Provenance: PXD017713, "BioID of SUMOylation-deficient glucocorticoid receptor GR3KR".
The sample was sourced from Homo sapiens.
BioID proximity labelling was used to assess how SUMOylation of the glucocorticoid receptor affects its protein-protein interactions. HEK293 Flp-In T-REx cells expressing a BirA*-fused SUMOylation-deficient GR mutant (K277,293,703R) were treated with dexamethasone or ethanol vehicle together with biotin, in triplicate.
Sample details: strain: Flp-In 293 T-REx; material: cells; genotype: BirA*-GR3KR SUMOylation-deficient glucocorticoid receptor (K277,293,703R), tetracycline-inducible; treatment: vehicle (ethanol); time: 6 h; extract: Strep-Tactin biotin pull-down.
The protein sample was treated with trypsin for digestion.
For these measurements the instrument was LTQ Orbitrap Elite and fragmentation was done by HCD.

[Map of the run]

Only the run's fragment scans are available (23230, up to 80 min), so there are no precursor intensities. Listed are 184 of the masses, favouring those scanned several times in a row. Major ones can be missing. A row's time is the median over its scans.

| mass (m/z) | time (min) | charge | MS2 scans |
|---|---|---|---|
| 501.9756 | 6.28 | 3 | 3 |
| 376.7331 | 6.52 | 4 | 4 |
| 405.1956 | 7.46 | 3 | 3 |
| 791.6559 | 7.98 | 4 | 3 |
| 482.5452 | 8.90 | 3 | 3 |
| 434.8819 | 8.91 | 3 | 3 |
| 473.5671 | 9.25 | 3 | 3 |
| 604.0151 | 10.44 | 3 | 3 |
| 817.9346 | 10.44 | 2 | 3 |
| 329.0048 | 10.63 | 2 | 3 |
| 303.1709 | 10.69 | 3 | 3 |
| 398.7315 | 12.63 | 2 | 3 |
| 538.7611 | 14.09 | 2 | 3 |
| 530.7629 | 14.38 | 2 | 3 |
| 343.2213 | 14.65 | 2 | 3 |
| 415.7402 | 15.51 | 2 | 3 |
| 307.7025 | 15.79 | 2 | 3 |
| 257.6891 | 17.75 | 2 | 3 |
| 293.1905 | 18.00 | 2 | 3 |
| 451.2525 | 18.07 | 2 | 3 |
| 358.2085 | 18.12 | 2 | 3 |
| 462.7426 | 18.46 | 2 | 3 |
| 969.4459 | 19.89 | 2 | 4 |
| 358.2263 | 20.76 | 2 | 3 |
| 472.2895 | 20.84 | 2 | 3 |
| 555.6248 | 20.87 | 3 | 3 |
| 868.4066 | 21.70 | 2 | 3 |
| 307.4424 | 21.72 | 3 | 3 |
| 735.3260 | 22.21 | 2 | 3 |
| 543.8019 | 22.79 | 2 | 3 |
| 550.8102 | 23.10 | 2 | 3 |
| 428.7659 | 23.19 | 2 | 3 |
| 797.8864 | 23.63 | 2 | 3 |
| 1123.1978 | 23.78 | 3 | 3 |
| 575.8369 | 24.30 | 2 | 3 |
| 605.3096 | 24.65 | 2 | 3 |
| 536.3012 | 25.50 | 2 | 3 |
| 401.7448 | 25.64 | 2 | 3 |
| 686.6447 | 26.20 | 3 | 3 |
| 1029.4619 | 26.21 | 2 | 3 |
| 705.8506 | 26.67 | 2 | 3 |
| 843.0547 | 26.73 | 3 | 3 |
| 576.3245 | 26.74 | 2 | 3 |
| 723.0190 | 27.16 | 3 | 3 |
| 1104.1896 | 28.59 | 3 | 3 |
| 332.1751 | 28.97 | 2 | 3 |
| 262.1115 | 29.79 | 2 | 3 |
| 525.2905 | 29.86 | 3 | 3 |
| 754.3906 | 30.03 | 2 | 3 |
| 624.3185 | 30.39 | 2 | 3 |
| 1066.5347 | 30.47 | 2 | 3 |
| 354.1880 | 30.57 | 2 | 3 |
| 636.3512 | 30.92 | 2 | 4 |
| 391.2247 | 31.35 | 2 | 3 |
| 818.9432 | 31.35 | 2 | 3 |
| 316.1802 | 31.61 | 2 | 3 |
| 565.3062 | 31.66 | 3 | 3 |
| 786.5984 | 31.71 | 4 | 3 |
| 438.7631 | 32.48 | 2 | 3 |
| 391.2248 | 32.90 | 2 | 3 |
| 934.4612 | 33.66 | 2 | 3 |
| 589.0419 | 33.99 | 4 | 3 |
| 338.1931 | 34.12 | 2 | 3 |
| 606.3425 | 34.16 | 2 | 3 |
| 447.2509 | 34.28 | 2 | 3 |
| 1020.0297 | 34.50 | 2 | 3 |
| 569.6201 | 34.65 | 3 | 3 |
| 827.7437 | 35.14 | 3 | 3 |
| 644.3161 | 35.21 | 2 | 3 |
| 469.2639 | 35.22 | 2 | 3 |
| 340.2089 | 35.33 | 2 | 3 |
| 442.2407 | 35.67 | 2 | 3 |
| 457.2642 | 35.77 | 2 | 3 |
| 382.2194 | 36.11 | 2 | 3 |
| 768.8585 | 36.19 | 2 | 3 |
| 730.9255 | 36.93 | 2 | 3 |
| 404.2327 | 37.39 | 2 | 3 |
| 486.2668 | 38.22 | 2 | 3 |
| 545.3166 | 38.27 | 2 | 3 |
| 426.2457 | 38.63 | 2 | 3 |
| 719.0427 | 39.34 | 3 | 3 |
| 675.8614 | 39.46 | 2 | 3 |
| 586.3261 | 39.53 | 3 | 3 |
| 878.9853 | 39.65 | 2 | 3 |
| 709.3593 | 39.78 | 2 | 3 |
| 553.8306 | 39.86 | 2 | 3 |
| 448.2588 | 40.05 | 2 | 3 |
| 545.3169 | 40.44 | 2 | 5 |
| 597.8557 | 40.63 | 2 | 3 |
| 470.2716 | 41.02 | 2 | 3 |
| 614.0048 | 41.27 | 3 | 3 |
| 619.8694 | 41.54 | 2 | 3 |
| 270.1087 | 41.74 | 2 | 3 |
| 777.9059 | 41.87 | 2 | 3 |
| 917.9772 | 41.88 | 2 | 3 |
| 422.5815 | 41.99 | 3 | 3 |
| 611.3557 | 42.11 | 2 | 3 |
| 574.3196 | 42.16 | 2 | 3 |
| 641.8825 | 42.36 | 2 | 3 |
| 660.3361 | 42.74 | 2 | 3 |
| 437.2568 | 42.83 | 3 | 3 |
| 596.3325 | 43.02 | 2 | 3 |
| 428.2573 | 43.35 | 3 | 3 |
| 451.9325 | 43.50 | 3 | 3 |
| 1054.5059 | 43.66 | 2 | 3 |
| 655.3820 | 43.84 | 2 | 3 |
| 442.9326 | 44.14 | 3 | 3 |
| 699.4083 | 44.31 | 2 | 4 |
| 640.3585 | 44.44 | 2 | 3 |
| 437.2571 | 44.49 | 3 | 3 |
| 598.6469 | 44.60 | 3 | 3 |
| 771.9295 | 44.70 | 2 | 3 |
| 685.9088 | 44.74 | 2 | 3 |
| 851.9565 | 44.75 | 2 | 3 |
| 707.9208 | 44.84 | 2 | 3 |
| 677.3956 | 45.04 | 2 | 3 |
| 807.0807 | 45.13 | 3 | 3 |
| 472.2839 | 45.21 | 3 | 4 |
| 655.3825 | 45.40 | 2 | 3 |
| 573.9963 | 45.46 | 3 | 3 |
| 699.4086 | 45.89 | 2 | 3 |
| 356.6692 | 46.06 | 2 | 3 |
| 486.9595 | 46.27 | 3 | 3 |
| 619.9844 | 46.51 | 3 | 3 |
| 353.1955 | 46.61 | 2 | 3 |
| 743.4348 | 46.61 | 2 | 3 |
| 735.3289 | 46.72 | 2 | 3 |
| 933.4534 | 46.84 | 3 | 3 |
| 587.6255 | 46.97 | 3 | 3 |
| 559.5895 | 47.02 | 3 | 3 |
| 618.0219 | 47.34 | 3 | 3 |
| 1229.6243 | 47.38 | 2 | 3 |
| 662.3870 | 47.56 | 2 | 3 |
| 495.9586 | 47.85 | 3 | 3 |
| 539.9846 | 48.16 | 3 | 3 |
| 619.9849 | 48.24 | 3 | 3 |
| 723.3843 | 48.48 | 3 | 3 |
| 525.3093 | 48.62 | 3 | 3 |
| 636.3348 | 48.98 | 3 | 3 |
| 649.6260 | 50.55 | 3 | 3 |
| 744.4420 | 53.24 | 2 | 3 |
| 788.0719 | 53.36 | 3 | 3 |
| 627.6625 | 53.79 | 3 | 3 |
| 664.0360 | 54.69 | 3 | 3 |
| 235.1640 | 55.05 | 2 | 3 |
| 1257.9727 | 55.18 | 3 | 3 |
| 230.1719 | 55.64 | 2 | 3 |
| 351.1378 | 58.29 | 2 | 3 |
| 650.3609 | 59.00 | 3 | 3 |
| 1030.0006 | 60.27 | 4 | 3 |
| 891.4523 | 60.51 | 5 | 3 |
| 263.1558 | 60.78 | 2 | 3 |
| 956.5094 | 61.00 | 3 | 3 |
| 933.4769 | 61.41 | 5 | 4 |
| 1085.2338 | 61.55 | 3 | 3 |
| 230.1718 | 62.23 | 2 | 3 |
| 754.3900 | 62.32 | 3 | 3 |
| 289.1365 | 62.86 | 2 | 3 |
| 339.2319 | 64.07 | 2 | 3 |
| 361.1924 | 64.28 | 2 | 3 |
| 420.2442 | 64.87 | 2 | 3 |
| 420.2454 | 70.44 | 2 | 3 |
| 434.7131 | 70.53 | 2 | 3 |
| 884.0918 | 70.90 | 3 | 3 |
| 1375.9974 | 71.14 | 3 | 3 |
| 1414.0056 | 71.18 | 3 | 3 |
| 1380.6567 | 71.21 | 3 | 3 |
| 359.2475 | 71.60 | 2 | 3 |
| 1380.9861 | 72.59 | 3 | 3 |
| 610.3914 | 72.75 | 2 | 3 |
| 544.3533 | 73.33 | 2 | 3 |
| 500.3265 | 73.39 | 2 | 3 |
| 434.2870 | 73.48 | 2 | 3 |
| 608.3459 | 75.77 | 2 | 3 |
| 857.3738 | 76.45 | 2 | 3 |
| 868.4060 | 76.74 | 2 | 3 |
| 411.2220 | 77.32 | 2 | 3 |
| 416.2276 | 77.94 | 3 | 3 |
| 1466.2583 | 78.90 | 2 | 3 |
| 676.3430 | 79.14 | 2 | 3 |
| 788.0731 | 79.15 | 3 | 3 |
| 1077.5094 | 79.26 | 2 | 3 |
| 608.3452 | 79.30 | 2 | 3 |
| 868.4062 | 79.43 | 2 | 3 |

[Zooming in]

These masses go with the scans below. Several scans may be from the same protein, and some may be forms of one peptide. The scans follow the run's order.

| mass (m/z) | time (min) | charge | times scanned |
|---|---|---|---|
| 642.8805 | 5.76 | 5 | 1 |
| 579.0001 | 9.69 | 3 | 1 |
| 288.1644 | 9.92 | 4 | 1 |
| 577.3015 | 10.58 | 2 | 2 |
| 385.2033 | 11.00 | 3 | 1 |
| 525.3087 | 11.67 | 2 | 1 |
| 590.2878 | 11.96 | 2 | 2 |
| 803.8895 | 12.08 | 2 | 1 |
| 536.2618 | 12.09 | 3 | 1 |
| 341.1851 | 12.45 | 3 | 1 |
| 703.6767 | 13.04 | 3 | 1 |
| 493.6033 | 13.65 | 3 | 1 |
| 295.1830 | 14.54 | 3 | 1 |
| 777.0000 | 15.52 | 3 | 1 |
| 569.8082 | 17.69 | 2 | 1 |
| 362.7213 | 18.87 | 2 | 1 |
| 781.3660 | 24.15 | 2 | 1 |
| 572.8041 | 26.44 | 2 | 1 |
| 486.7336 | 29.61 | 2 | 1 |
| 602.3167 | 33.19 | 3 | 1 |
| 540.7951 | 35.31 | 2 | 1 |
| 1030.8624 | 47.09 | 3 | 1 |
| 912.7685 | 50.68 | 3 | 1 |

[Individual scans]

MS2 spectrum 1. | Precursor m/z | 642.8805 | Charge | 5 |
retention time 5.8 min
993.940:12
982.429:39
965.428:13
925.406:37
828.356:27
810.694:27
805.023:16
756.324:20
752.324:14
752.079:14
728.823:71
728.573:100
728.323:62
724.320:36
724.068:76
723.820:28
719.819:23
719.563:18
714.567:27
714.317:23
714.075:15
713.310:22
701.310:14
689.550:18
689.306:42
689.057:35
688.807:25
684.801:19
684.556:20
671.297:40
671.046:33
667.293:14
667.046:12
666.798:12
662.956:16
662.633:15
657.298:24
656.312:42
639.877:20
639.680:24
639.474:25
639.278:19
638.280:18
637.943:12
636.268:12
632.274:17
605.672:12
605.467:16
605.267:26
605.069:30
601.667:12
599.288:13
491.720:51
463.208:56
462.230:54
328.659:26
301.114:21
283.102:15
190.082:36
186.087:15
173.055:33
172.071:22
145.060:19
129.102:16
Likeliest peptide: DGQGTAGGHGSGGGQRPGGGHGSGGGQGPGDGHGSGGGK
Posterior probability: 0.90
Annotation: y1-H2O 129.102, a2 145.060, internal GGG 172.071, b2 173.055, internal AGG 186.087, b3-H2O 283.102, b3 301.114, y8^2 328.659, y6 462.230, y11^2 463.208, y12^2 491.720, y7 599.288, y16-H2O^2 632.274, p-H2O^5 639.278, p-NH3^5 639.474, p-NH3^5+i 639.680, p-NH3^5+2i 639.877, y8 656.312, b24^3 662.956, y17^2 684.801, y18^2 713.310, y30^3 810.694, y10 828.356, y11 925.406, b23^2 965.428, y12 982.429, b24^2 993.940

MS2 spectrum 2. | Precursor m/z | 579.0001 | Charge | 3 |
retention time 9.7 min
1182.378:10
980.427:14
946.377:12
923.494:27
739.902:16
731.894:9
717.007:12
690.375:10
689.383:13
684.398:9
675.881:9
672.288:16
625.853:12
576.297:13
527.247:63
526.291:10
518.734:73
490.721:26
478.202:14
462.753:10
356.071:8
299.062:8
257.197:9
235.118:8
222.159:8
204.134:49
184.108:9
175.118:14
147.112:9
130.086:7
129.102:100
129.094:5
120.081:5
Likeliest peptide: KKEVAGAKPHITAAEGK
Posterior probability: 0.99
Annotation: b2^2 129.102, y1-NH3 130.086, y1 147.112, y2 204.134, internal PH 235.118, b2 257.197, y10^2 526.291, y6 576.297, y13^2 625.853, b7 684.398, y7 689.383, y15^2 739.902, y9 923.494

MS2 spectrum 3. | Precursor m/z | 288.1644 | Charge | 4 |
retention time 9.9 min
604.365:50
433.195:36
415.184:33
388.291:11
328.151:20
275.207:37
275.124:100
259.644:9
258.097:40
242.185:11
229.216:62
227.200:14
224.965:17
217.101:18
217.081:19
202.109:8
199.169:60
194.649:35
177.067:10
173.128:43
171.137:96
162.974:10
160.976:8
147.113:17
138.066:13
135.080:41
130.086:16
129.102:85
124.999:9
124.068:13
Likeliest peptide: HHASISELKK
Posterior probability: 0.99
Annotation: y1-H2O 129.102, y1-NH3 130.086, b2^2 138.066, y1 147.113, y3^2 194.649, internal SE 217.081, b4^2 217.101, internal LK 242.185, b2 275.124, y2 275.207, b3-H2O 328.151, y3 388.291, b4-H2O 415.184, b4 433.195, y5 604.365

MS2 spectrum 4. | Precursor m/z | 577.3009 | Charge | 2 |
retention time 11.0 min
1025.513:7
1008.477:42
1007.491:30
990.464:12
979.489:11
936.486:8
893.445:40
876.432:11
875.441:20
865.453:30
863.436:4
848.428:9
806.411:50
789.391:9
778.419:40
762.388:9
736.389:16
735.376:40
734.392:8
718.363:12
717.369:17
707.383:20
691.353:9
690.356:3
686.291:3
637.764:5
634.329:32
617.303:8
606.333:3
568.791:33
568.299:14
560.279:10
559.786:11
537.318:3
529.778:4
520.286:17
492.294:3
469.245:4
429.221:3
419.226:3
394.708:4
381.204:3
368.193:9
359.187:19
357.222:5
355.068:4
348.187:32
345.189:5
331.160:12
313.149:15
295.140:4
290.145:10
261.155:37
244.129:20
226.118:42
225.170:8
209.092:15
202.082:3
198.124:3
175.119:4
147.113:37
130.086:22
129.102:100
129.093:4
Likeliest peptide: RLSYNTASNK
Posterior probability: 0.99
Annotation: y1-H2O 129.102, y1-NH3 130.086, y1 147.113, internal SN 202.082, y2-NH3 244.129, y2 261.155, y3-NH3 331.160, y3 348.187, b3 357.222, b6-H2O^2 359.187, b6^2 368.193, b7-H2O^2 394.708, y4 419.226, a4 492.294, b4 520.286, p-H2O^2 568.299, p-NH3^2 568.791, a5 606.333, b5-NH3 617.303, b5 634.329, a6 707.383, b6-H2O 717.369, b6 735.376, a7 778.419, b7-NH3 789.391, b7 806.411, a8 865.453, b8-H2O 875.441, b8 893.445, y9-H2O 979.489, b9-NH3 990.464, b9 1007.491

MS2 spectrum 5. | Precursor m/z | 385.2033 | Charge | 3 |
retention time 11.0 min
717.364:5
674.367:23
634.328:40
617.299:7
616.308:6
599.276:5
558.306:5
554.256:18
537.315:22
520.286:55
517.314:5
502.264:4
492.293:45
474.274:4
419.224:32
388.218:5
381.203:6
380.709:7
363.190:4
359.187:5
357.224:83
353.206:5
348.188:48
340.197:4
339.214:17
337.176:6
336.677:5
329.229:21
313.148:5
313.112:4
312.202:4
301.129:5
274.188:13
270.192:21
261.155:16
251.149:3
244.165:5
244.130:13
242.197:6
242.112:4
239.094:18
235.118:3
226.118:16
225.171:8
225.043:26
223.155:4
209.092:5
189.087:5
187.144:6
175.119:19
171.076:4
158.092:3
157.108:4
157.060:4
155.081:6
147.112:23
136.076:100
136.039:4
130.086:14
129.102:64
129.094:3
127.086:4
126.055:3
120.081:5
Same neutral mass as scan 4, at another charge and at about the same time. The peaks in common include that scan's b3, b4, b5, y1, y2, y3 and y4.
Likeliest peptide: RLSYNTASNK
Posterior probability: 0.99
Annotation: b2-NH3^2 127.086, y1-H2O 129.102, y1-NH3 130.086, imm. Y 136.076, y1 147.112, a2 242.197, y2-NH3 244.130, y2 261.155, b2 270.192, a3 329.229, b3-H2O 339.214, b3-NH3 340.197, y3 348.188, b3 357.224, b6-H2O^2 359.187, y4 419.224, a4 492.293, y5-H2O 502.264, b4 520.286, b5-NH3 617.299, b5 634.328, b6-H2O 717.364

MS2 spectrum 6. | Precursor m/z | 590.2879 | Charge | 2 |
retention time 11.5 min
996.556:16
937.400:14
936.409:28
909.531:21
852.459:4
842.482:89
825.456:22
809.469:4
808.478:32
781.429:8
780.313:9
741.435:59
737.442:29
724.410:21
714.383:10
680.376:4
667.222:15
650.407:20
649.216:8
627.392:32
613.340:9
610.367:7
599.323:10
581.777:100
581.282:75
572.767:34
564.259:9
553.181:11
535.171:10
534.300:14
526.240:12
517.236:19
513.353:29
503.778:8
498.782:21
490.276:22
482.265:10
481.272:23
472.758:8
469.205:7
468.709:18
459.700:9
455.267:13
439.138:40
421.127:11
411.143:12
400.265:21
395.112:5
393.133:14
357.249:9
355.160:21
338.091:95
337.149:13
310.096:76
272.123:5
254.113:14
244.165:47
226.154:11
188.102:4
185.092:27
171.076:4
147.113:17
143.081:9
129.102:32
Likeliest peptide: C(+39.99)GHTNNLRPK
Posterior probability: 0.75
Other candidates: another sequence or form (0.25)
Annotation: y1-H2O 129.102, y1 147.113, y2-H2O 226.154, y2 244.165, a3 310.096, b3 338.091, y3 400.265, a4 411.143, b4-H2O 421.127, b4 439.138, b8-H2O^2 459.700, b8^2 468.709, y8-H2O^2 481.272, y8^2 490.276, y4 513.353, b9^2 517.236, b5-H2O 535.171, b5 553.181, p-H2O^2 581.282, p-NH3^2 581.777, y5-NH3 610.367, y5 627.392, b6-H2O 649.216, b6 667.222, y6-NH3 724.410, y6 741.435, b7 780.313, y7-NH3 825.456, y7 842.482, b8 936.409

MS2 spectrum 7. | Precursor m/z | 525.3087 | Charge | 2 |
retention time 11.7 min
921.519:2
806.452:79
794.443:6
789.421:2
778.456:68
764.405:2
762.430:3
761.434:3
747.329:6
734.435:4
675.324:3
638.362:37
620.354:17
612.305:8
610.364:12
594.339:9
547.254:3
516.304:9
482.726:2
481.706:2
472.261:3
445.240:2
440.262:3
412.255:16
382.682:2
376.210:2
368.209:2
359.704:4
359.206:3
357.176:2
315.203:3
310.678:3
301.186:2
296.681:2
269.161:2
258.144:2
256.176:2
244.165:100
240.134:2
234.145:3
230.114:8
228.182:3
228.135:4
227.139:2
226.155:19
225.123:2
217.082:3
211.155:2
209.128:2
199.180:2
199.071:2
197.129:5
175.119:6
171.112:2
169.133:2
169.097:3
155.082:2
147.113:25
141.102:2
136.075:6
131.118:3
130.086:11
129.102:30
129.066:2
Likeliest peptide: RVPSPTPAPK
Posterior probability: 0.99
Annotation: y1-H2O 129.102, y1-NH3 130.086, internal PA-CO 141.102, y1 147.113, internal PA 169.097, internal VP-CO 169.133, internal VP 197.129, y2-H2O 226.155, y2-NH3 227.139, a2 228.182, y2 244.165, b2 256.176, b5^2 269.161, b6-H2O^2 310.678, y3 315.203, b7-H2O^2 359.206, b7^2 368.209, y4 412.255, b4 440.262, p-H2O^2 516.304, a6 610.364, b6-H2O 620.354, b6 638.362, a8 778.456, b8-NH3 789.421, y8 794.443, b8 806.452

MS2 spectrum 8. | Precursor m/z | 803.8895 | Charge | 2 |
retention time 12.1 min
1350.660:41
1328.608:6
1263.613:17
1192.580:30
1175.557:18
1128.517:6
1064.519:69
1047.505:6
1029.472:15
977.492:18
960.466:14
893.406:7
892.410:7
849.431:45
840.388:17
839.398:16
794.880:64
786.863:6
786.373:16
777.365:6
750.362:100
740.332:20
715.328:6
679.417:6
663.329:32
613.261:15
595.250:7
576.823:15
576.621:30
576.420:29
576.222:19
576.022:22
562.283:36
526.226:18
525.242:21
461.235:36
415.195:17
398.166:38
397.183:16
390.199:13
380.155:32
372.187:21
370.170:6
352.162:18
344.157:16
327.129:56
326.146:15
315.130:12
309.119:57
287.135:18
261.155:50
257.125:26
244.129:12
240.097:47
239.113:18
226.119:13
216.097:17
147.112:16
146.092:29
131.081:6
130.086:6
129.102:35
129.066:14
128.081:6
Likeliest peptide: QQSAQSQVSTTAENK
Posterior probability: 0.99
Annotation: y1-H2O 129.102, y1-NH3 130.086, y1 147.112, internal QS 216.097, b2-H2O 239.113, b2-NH3 240.097, y2-NH3 244.129, b2 257.125, y2 261.155, internal QSA 287.135, internal AEN 315.130, b3-H2O 326.146, b3-NH3 327.129, b3 344.157, y3-H2O 372.187, y3 390.199, b4-H2O 397.183, b4-NH3 398.166, b4 415.195, y4 461.235, b5-H2O 525.242, b5-NH3 526.226, y5 562.283, b6-NH3 613.261, y6 663.329, b7-H2O 740.332, y7 750.362, p-H2O^2 794.880, b8-H2O 839.398, b8-NH3 840.388, y8 849.431, y9-NH3 960.466, y9 977.492, y10-NH3 1047.505, y10 1064.519, b11-H2O 1128.517, y11-NH3 1175.557, y11 1192.580, y12 1263.613, b13-H2O 1328.608, y13 1350.660

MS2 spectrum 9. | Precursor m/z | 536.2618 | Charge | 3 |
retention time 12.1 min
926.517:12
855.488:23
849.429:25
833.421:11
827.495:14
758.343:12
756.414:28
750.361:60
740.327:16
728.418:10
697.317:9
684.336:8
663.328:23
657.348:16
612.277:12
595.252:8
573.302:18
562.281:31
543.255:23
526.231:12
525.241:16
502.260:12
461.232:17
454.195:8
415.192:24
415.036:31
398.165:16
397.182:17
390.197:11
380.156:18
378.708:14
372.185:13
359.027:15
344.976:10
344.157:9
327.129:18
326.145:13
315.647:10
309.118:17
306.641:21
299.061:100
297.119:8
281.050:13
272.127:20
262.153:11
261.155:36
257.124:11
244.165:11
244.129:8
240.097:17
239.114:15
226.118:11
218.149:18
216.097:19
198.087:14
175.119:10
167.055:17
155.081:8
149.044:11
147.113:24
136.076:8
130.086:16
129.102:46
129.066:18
Same neutral mass as scan 8, at another charge and at about the same time. The peaks in common include that scan's y1, y2, y3, y4, y5, y6, y7 and y8.
Likeliest peptide: QQSAQSQVSTTAENK
Posterior probability: 0.99
Annotation: y1-H2O 129.102, y1-NH3 130.086, y1 147.113, internal QS-H2O 198.087, internal QS 216.097, b2-H2O 239.114, b2-NH3 240.097, y2-NH3 244.129, b2 257.124, y2 261.155, b3-H2O 326.145, b3-NH3 327.129, b3 344.157, y3-H2O 372.185, y3 390.197, b4-H2O 397.182, b4-NH3 398.165, b4 415.192, y4 461.232, b5-H2O 525.241, b5 543.255, y5 562.281, b6-H2O 612.277, y6 663.328, b7-H2O 740.327, y7 750.361, b7 758.343, y8 849.429

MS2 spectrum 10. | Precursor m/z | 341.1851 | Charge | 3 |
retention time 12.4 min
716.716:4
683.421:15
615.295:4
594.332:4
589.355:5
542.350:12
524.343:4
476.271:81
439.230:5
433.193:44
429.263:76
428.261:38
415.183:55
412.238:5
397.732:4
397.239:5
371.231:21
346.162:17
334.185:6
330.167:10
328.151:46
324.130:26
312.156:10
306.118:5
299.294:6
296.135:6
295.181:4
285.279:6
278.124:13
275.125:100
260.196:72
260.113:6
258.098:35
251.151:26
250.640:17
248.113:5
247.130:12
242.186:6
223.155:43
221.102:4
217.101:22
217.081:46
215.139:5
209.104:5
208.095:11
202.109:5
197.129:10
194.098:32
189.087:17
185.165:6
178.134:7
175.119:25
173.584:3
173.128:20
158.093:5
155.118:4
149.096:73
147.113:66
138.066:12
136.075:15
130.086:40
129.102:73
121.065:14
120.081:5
Relative to scan 3, this peptide measures about 128.10 Da lighter. The peaks in common include that scan's b2, b2^2, b4, b4^2 and y1. Moved by the same mass: that scan's y3 to 260.196 (y2 here), y5 to 476.271 (y4 here).
Likeliest peptide: HHASISELK
Posterior probability: 0.99
Annotation: y1-H2O 129.102, y1-NH3 130.086, b2^2 138.066, y1 147.113, b3^2 173.584, internal SE-CO 189.087, b4-H2O^2 208.095, internal HA 209.104, internal SE 217.081, b4^2 217.101, y2-H2O 242.186, a2 247.130, y2 260.196, b2 275.125, internal HAS-H2O 278.124, y5^2 295.181, internal HAS 296.135, internal ISE-H2O 312.156, b3-H2O 328.151, internal ISE 330.167, b3 346.162, y3-H2O 371.231, b4-H2O 415.183, b4 433.193, y4 476.271, y5 589.355, b6-H2O 615.295

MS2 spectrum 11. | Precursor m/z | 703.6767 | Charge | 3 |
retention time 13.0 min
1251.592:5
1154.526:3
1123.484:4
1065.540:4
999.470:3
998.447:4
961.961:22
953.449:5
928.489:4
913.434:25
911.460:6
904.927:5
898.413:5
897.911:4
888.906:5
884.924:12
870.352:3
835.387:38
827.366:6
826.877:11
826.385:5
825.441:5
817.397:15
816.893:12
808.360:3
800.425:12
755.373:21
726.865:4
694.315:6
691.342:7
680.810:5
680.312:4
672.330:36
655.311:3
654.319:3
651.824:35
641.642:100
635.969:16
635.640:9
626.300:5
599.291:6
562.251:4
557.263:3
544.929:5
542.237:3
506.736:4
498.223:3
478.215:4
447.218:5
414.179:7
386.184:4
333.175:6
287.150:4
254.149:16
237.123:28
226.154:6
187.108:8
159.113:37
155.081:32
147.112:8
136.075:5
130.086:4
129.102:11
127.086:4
Likeliest peptide: SVPGVC(+57.02)GASQTHQKPQNGEK
Posterior probability: 0.99
Annotation: internal PG-CO 127.086, y1-H2O 129.102, y1-NH3 130.086, y1 147.112, internal PG 155.081, a2 159.113, b2 187.108, internal KP 226.154, internal VPG 254.149, y3 333.175, internal PGVC(+57.02) 414.179, y4 447.218, internal PGVC(+57.02)GA 542.237, y5-H2O 557.263, y18^3 641.642, y6-H2O 654.319, y6 672.330, y12^2 691.342, y13^2 726.865, y14^2 755.373, y7 800.425, y15-H2O^2 826.385, y15-NH3^2 826.877, y15^2 835.387, y16^2 884.924, y17-NH3^2 904.927, y8-NH3 911.460, y17^2 913.434, y8 928.489, y18-NH3^2 953.449, y18^2 961.961, y9 1065.540

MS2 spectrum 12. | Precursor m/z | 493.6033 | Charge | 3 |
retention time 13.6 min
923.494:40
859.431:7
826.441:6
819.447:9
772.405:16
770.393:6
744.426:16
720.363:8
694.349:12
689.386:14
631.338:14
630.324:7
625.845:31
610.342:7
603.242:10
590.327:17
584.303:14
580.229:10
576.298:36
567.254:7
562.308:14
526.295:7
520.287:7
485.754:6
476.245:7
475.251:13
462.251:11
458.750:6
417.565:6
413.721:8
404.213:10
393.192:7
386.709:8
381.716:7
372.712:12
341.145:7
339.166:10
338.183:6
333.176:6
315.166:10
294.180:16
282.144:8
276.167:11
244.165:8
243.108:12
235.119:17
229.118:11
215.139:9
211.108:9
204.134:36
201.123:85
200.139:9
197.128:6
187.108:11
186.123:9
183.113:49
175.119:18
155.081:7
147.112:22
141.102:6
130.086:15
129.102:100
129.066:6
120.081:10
Relative to scan 2, the neutral mass is about 256.19 Da lighter. The peaks in common include scan 2's y1, y2, y6, y7, y9, y10^2 and y13^2.
Likeliest peptide: EVAGAKPHITAAEGK
Posterior probability: 0.99
Annotation: internal AG 129.066, y1-H2O 129.102, y1-NH3 130.086, y1 147.112, y2-H2O 186.123, y2-NH3 187.108, internal IT-H2O 197.128, internal AK 200.139, a2 201.123, y2 204.134, b2-H2O 211.108, internal IT 215.139, b2 229.118, internal PH 235.119, b3-H2O 282.144, y3-H2O 315.166, y3 333.176, b4-H2O 339.166, b8-H2O^2 386.709, y4 404.213, y8^2 413.721, y13^3 417.565, y9^2 462.251, y5 475.251, internal PHITA 520.287, y10^2 526.295, y6 576.298, y12^2 590.327, y13^2 625.845, y7 689.386, b8-H2O 772.405, y8 826.441, y9 923.494

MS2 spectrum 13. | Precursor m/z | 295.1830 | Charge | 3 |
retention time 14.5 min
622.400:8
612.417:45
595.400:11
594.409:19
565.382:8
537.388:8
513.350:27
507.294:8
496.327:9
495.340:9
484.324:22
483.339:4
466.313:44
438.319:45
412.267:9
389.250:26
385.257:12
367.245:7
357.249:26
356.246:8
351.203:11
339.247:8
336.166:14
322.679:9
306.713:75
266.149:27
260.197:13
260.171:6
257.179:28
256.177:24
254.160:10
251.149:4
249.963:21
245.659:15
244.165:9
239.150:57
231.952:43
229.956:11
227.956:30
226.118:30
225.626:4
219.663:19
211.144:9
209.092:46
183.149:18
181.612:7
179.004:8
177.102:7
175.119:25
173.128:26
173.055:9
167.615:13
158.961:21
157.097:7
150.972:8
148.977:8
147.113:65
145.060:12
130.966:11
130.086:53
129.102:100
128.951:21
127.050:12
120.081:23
Likeliest peptide: DGVVRPLK
Posterior probability: 0.99
Annotation: y1-H2O 129.102, y1-NH3 130.086, a2 145.060, y1 147.113, b2 173.055, y4^2 257.179, y2 260.197, y5^2 306.713, y6^2 356.246, y3 357.249, internal RPL 367.245, internal GVVR 412.267, internal VRPL 466.313, y4-H2O 495.340, y4-NH3 496.327, y4 513.350, y5 612.417

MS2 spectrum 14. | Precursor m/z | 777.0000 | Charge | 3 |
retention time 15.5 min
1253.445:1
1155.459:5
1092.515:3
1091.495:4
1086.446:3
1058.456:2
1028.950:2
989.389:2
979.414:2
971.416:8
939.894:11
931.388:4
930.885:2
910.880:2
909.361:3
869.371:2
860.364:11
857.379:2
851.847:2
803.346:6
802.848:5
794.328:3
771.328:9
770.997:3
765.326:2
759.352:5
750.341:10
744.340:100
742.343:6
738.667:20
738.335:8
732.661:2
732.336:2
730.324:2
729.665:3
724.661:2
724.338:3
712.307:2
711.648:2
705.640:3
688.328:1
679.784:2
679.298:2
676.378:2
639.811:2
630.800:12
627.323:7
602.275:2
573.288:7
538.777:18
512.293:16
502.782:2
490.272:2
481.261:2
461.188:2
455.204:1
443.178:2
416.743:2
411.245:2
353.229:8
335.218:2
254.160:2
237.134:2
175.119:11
Likeliest peptide: VPRPPEREDS(+79.97)DNDDDTHVR
Posterior probability: 0.99
Annotation: y1 175.119, internal HV 237.134, internal PR 254.160, b3-H2O 335.218, b3 353.229, y3 411.245, b7^2 416.743, b8^2 481.261, y4 512.293, b9^2 538.777, b10-H3PO4^2 573.288, y5 627.323, b11-H3PO4^2 630.800, b6 676.378, b11^2 679.784, y6-H2O 724.338, y6 742.343, p-H3PO4^3 744.340, p-H2O^3 770.997, p-NH3^3 771.328, b13^2 794.328, b14-H3PO4^2 802.848, b14-H3PO4^2+i 803.346, b14^2 851.847, y7 857.379, b15-H3PO4^2 860.364, b15^2 909.361, b16-H3PO4^2 910.880, y16-H3PO4^2 939.894, y8 971.416, b17-H3PO4^2 979.414, b18-H3PO4^2 1028.950, y9 1086.446, y10-H3PO4 1155.459, y10 1253.445

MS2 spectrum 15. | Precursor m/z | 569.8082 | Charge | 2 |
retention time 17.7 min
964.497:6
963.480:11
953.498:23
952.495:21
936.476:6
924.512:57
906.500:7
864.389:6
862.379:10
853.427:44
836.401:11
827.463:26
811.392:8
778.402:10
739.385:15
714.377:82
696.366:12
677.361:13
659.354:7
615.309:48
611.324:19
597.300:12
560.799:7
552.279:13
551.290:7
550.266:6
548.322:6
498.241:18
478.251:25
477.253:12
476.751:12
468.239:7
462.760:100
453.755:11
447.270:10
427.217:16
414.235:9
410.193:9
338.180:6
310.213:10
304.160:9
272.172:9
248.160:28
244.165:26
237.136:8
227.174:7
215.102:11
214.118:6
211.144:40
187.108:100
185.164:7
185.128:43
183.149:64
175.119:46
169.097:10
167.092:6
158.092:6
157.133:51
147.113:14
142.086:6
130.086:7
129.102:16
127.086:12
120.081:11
Likeliest peptide: DVPIVHTETK
Posterior probability: 0.99
Annotation: y1-H2O 129.102, y1-NH3 130.086, y1 147.113, internal PI-CO 183.149, a2 187.108, internal PI 211.144, b2 215.102, internal VH 237.136, y2 248.160, internal VPI 310.213, internal VHT 338.180, y7^2 414.235, internal PIVH 447.270, y8-H2O^2 453.755, y8^2 462.760, y4 478.251, internal PIVHT 548.322, p-H2O^2 560.799, y5-H2O 597.300, y5 615.309, internal PIVHTE 677.361, y6-H2O 696.366, y6 714.377, y7 827.463, y8-H2O 906.500, y8 924.512

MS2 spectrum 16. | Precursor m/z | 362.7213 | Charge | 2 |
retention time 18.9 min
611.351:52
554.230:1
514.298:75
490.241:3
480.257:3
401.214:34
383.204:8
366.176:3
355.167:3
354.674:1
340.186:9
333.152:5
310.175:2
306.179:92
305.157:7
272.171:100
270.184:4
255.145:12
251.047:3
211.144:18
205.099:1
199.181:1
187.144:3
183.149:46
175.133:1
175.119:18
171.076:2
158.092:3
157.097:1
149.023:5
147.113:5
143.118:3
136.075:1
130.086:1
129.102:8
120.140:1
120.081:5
Likeliest peptide: LPGVNPK
Posterior probability: 0.70
Other candidates: another sequence or form (0.30)
Annotation: y1-H2O 129.102, y1-NH3 130.086, y1 147.113, internal GV 157.097, a2 183.149, b2 211.144, y6^2 306.179, y5 514.298, y6 611.351

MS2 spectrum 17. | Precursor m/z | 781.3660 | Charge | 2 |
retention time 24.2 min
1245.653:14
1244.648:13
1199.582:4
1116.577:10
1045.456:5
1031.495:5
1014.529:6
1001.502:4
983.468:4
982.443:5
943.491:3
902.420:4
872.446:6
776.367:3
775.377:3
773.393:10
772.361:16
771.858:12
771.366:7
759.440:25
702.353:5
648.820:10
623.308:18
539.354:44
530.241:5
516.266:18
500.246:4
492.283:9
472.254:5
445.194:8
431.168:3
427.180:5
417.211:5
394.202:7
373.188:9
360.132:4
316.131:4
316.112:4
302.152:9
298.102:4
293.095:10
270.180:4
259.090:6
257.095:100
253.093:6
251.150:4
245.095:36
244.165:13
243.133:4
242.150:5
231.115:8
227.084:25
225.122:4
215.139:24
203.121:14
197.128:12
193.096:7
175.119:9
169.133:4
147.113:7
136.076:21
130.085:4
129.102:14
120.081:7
Likeliest peptide: none found

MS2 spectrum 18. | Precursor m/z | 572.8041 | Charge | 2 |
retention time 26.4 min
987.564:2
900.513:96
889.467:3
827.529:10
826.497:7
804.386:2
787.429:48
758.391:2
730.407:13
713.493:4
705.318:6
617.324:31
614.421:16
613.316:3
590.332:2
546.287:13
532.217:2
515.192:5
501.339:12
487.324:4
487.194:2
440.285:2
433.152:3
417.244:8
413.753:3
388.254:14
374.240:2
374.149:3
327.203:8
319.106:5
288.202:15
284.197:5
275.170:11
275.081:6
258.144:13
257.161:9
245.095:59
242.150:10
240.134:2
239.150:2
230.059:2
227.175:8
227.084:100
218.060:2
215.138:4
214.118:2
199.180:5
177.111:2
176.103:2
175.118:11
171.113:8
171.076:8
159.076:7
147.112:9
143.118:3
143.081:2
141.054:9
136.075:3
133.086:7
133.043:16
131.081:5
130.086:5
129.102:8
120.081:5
Likeliest peptide: no reliable match

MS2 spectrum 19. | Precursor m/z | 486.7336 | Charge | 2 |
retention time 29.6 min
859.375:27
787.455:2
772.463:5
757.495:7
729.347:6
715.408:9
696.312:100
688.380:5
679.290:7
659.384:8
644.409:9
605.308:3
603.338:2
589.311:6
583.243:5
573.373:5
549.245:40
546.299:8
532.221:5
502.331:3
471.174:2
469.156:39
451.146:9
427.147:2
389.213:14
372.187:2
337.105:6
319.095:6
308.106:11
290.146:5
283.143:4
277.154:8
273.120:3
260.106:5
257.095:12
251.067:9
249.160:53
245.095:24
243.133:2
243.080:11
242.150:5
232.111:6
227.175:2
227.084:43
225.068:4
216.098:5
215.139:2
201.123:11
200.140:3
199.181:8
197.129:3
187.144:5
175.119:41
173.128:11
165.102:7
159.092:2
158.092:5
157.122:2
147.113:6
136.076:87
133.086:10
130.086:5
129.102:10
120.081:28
Likeliest peptide: LYFC(+57.02)VDR
Posterior probability: 0.99
Annotation: imm. F 120.081, imm. Y 136.076, y1-NH3 158.092, y1 175.119, internal C(+57.02)V-CO 232.111, a2 249.160, internal C(+57.02)V 260.106, y2-NH3 273.120, b2 277.154, y2 290.146, internal FC(+57.02) 308.106, y3-NH3 372.187, y3 389.213, y4-NH3 532.221, y4 549.245, y5-NH3 679.290, y5 696.312, y6 859.375

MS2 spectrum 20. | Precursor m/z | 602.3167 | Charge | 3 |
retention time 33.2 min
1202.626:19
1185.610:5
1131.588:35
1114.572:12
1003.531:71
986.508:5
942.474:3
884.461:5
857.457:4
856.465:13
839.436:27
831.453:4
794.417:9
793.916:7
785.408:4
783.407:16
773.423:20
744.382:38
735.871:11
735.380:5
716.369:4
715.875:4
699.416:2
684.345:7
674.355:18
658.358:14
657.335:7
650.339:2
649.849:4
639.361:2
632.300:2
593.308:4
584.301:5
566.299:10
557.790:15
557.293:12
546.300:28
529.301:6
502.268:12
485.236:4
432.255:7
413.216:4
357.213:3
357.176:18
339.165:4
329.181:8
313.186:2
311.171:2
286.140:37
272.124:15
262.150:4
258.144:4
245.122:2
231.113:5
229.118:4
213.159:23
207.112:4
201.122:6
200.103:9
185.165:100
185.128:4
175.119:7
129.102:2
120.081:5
Likeliest peptide: unidentified

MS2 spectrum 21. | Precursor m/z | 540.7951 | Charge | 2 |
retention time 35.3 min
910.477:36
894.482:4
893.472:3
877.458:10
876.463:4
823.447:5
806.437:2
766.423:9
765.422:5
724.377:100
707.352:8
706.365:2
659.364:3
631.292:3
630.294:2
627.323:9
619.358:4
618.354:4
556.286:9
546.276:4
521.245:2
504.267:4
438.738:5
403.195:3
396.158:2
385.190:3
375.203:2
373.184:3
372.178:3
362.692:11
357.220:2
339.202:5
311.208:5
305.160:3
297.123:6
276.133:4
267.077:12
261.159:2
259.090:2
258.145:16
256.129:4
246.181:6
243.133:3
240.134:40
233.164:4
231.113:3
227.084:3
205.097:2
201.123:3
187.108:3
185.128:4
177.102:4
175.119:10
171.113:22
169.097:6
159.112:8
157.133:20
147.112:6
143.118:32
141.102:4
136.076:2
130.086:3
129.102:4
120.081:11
Likeliest peptide: AVSVPASFFR
Posterior probability: 0.99
Annotation: imm. F 120.081, internal PA-CO 141.102, a2 143.118, internal VS-CO 159.112, internal PA 169.097, b2 171.113, y1 175.119, internal VS 187.108, b3-H2O 240.134, internal PAS 256.129, b3 258.145, y2-NH3 305.160, b4-H2O 339.202, y6^2 362.692, internal PASF 403.195, y4 556.286, y5 627.323, y6-H2O 706.365, y6-NH3 707.352, y6 724.377, y7 823.447, y8 910.477

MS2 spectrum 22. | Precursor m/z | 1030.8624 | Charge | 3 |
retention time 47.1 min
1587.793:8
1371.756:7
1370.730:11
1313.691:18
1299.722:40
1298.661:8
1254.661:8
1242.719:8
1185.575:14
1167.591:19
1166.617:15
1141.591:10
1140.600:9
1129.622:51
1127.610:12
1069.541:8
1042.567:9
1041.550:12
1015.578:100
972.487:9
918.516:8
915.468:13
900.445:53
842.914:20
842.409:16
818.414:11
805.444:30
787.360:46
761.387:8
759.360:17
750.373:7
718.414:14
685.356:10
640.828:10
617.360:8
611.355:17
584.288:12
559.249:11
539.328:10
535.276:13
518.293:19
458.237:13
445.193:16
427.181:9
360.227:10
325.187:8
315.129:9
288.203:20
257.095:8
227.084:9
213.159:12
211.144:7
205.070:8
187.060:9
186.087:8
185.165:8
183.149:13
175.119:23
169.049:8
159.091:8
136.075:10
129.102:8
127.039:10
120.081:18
Likeliest peptide: SFLGLTC(+57.02)LM(+15.99)QISTRTEDFIIDTLELR as its M+2 isotope
Posterior probability: 0.45
Other candidates: another sequence or form (0.55)
Annotation: imm. F 120.081, y1 175.119, y2 288.203, b5 518.293

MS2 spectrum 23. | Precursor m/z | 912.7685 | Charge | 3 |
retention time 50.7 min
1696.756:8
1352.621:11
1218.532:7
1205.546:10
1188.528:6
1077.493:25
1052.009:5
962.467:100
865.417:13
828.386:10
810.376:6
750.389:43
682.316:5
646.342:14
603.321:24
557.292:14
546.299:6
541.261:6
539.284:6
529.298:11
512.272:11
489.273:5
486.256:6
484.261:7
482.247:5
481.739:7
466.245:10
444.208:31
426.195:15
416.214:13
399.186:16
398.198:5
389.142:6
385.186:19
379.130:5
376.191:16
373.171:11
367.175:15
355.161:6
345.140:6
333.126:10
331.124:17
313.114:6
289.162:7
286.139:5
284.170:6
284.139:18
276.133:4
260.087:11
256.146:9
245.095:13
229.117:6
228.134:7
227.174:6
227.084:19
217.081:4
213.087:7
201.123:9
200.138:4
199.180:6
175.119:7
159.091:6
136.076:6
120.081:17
Likeliest peptide: ASGDLIPWTVSEQFQDPDFGGLSGGR
Posterior probability: 0.99
Annotation: imm. F 120.081, imm. W 159.091, y1 175.119, internal LI-CO 199.180, internal TV 201.123, internal DP 213.087, internal SE 217.081, internal LI 227.174, internal GGL 228.134, internal DL 229.117, internal PW-CO 256.146, internal SGD 260.087, internal QF 276.133, internal PW 284.139, internal GDL 286.139, y3 289.162, b4-H2O 313.114, b4 331.124, internal SEQ 345.140, internal PWT-H2O 367.175, internal SGDL 373.171, y4 376.191, internal PWT 385.186, a5 416.214, b5-H2O 426.195, b5 444.208, y10^2 481.739, y5 489.273, a6 529.298, b6-H2O 539.284, y6 546.299, b6 557.292, y7 603.321, y8 750.389, y9 865.417, y10 962.467, y11 1077.493, y12-NH3 1188.528, y12 1205.546, y13 1352.621, y16 1696.756

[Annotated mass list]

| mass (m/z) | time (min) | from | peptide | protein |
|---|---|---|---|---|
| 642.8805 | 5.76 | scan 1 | DGQGTAGGHGSGGGQRPGGGHGSGGGQGPGDGHGSGGGK | IRS4 |
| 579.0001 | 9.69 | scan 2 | KKEVAGAKPHITAAEGK | IMMT |
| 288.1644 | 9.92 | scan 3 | HHASISELKK | EPB41 |
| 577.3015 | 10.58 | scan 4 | RLSYNTASNK | RPL34 |
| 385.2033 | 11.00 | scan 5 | RLSYNTASNK | RPL34 |
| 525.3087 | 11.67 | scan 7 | RVPSPTPAPK | SRRM2 |
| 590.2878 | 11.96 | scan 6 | C(+39.99)GHTNNLRPK (uncertain) | UBA52, if the peptide is right |
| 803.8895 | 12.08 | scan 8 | QQSAQSQVSTTAENK | NAT10 |
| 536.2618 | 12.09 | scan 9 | QQSAQSQVSTTAENK | NAT10 |
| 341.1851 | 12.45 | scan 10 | HHASISELK | EPB41 |
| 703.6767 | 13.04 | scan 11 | SVPGVC(+57.02)GASQTHQKPQNGEK | DDX52 |
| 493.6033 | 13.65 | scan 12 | EVAGAKPHITAAEGK | IMMT |
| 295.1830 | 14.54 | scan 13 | DGVVRPLK | FASN |
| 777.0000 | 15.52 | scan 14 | VPRPPEREDS(+79.97)DNDDDTHVR | IRS4 |
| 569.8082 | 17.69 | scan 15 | DVPIVHTETK | EPB41 |
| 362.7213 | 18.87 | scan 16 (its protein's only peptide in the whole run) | LPGVNPK (uncertain) | MAK, if the peptide is right (rests on one peptide) |
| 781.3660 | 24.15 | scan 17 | no label | - |
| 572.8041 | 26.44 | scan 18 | no label | - |
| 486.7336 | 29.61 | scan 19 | LYFC(+57.02)VDR | IRS4 |
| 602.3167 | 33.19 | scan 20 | no label | - |
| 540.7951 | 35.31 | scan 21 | AVSVPASFFR | IRS4 |
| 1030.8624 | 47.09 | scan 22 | SFLGLTC(+57.02)LM(+15.99)QISTRTEDFIIDTLELR as its M+2 isotope (only a guess) | EXOSC10, if the peptide is right |
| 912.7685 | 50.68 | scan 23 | ASGDLIPWTVSEQFQDPDFGGLSGGR | NAT10 |

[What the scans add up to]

- Scans 1, 14, 19 and 21: 4 peptides of Insulin receptor substrate 4 (IRS4, O14654). These scans cover residues 425-434, 548-586, 655-661 and 1222-1240 of its 1257 residues.
- Scans 2 and 12: 2 peptides of MICOS complex subunit MIC60 (IMMT, Q16891). These scans cover residues 314-330 of its 758 residues.
- Scans 3, 10 and 15: 3 peptides of Protein 4.1 (EPB41, P11171). These scans cover residues 681-690 and 754-763 of its 864 residues.
- Scans 8, 9 and 23: 2 peptides of RNA cytidine acetyltransferase (NAT10, Q9H0A0). These scans cover residues 433-447 and 600-625 of its 1025 residues.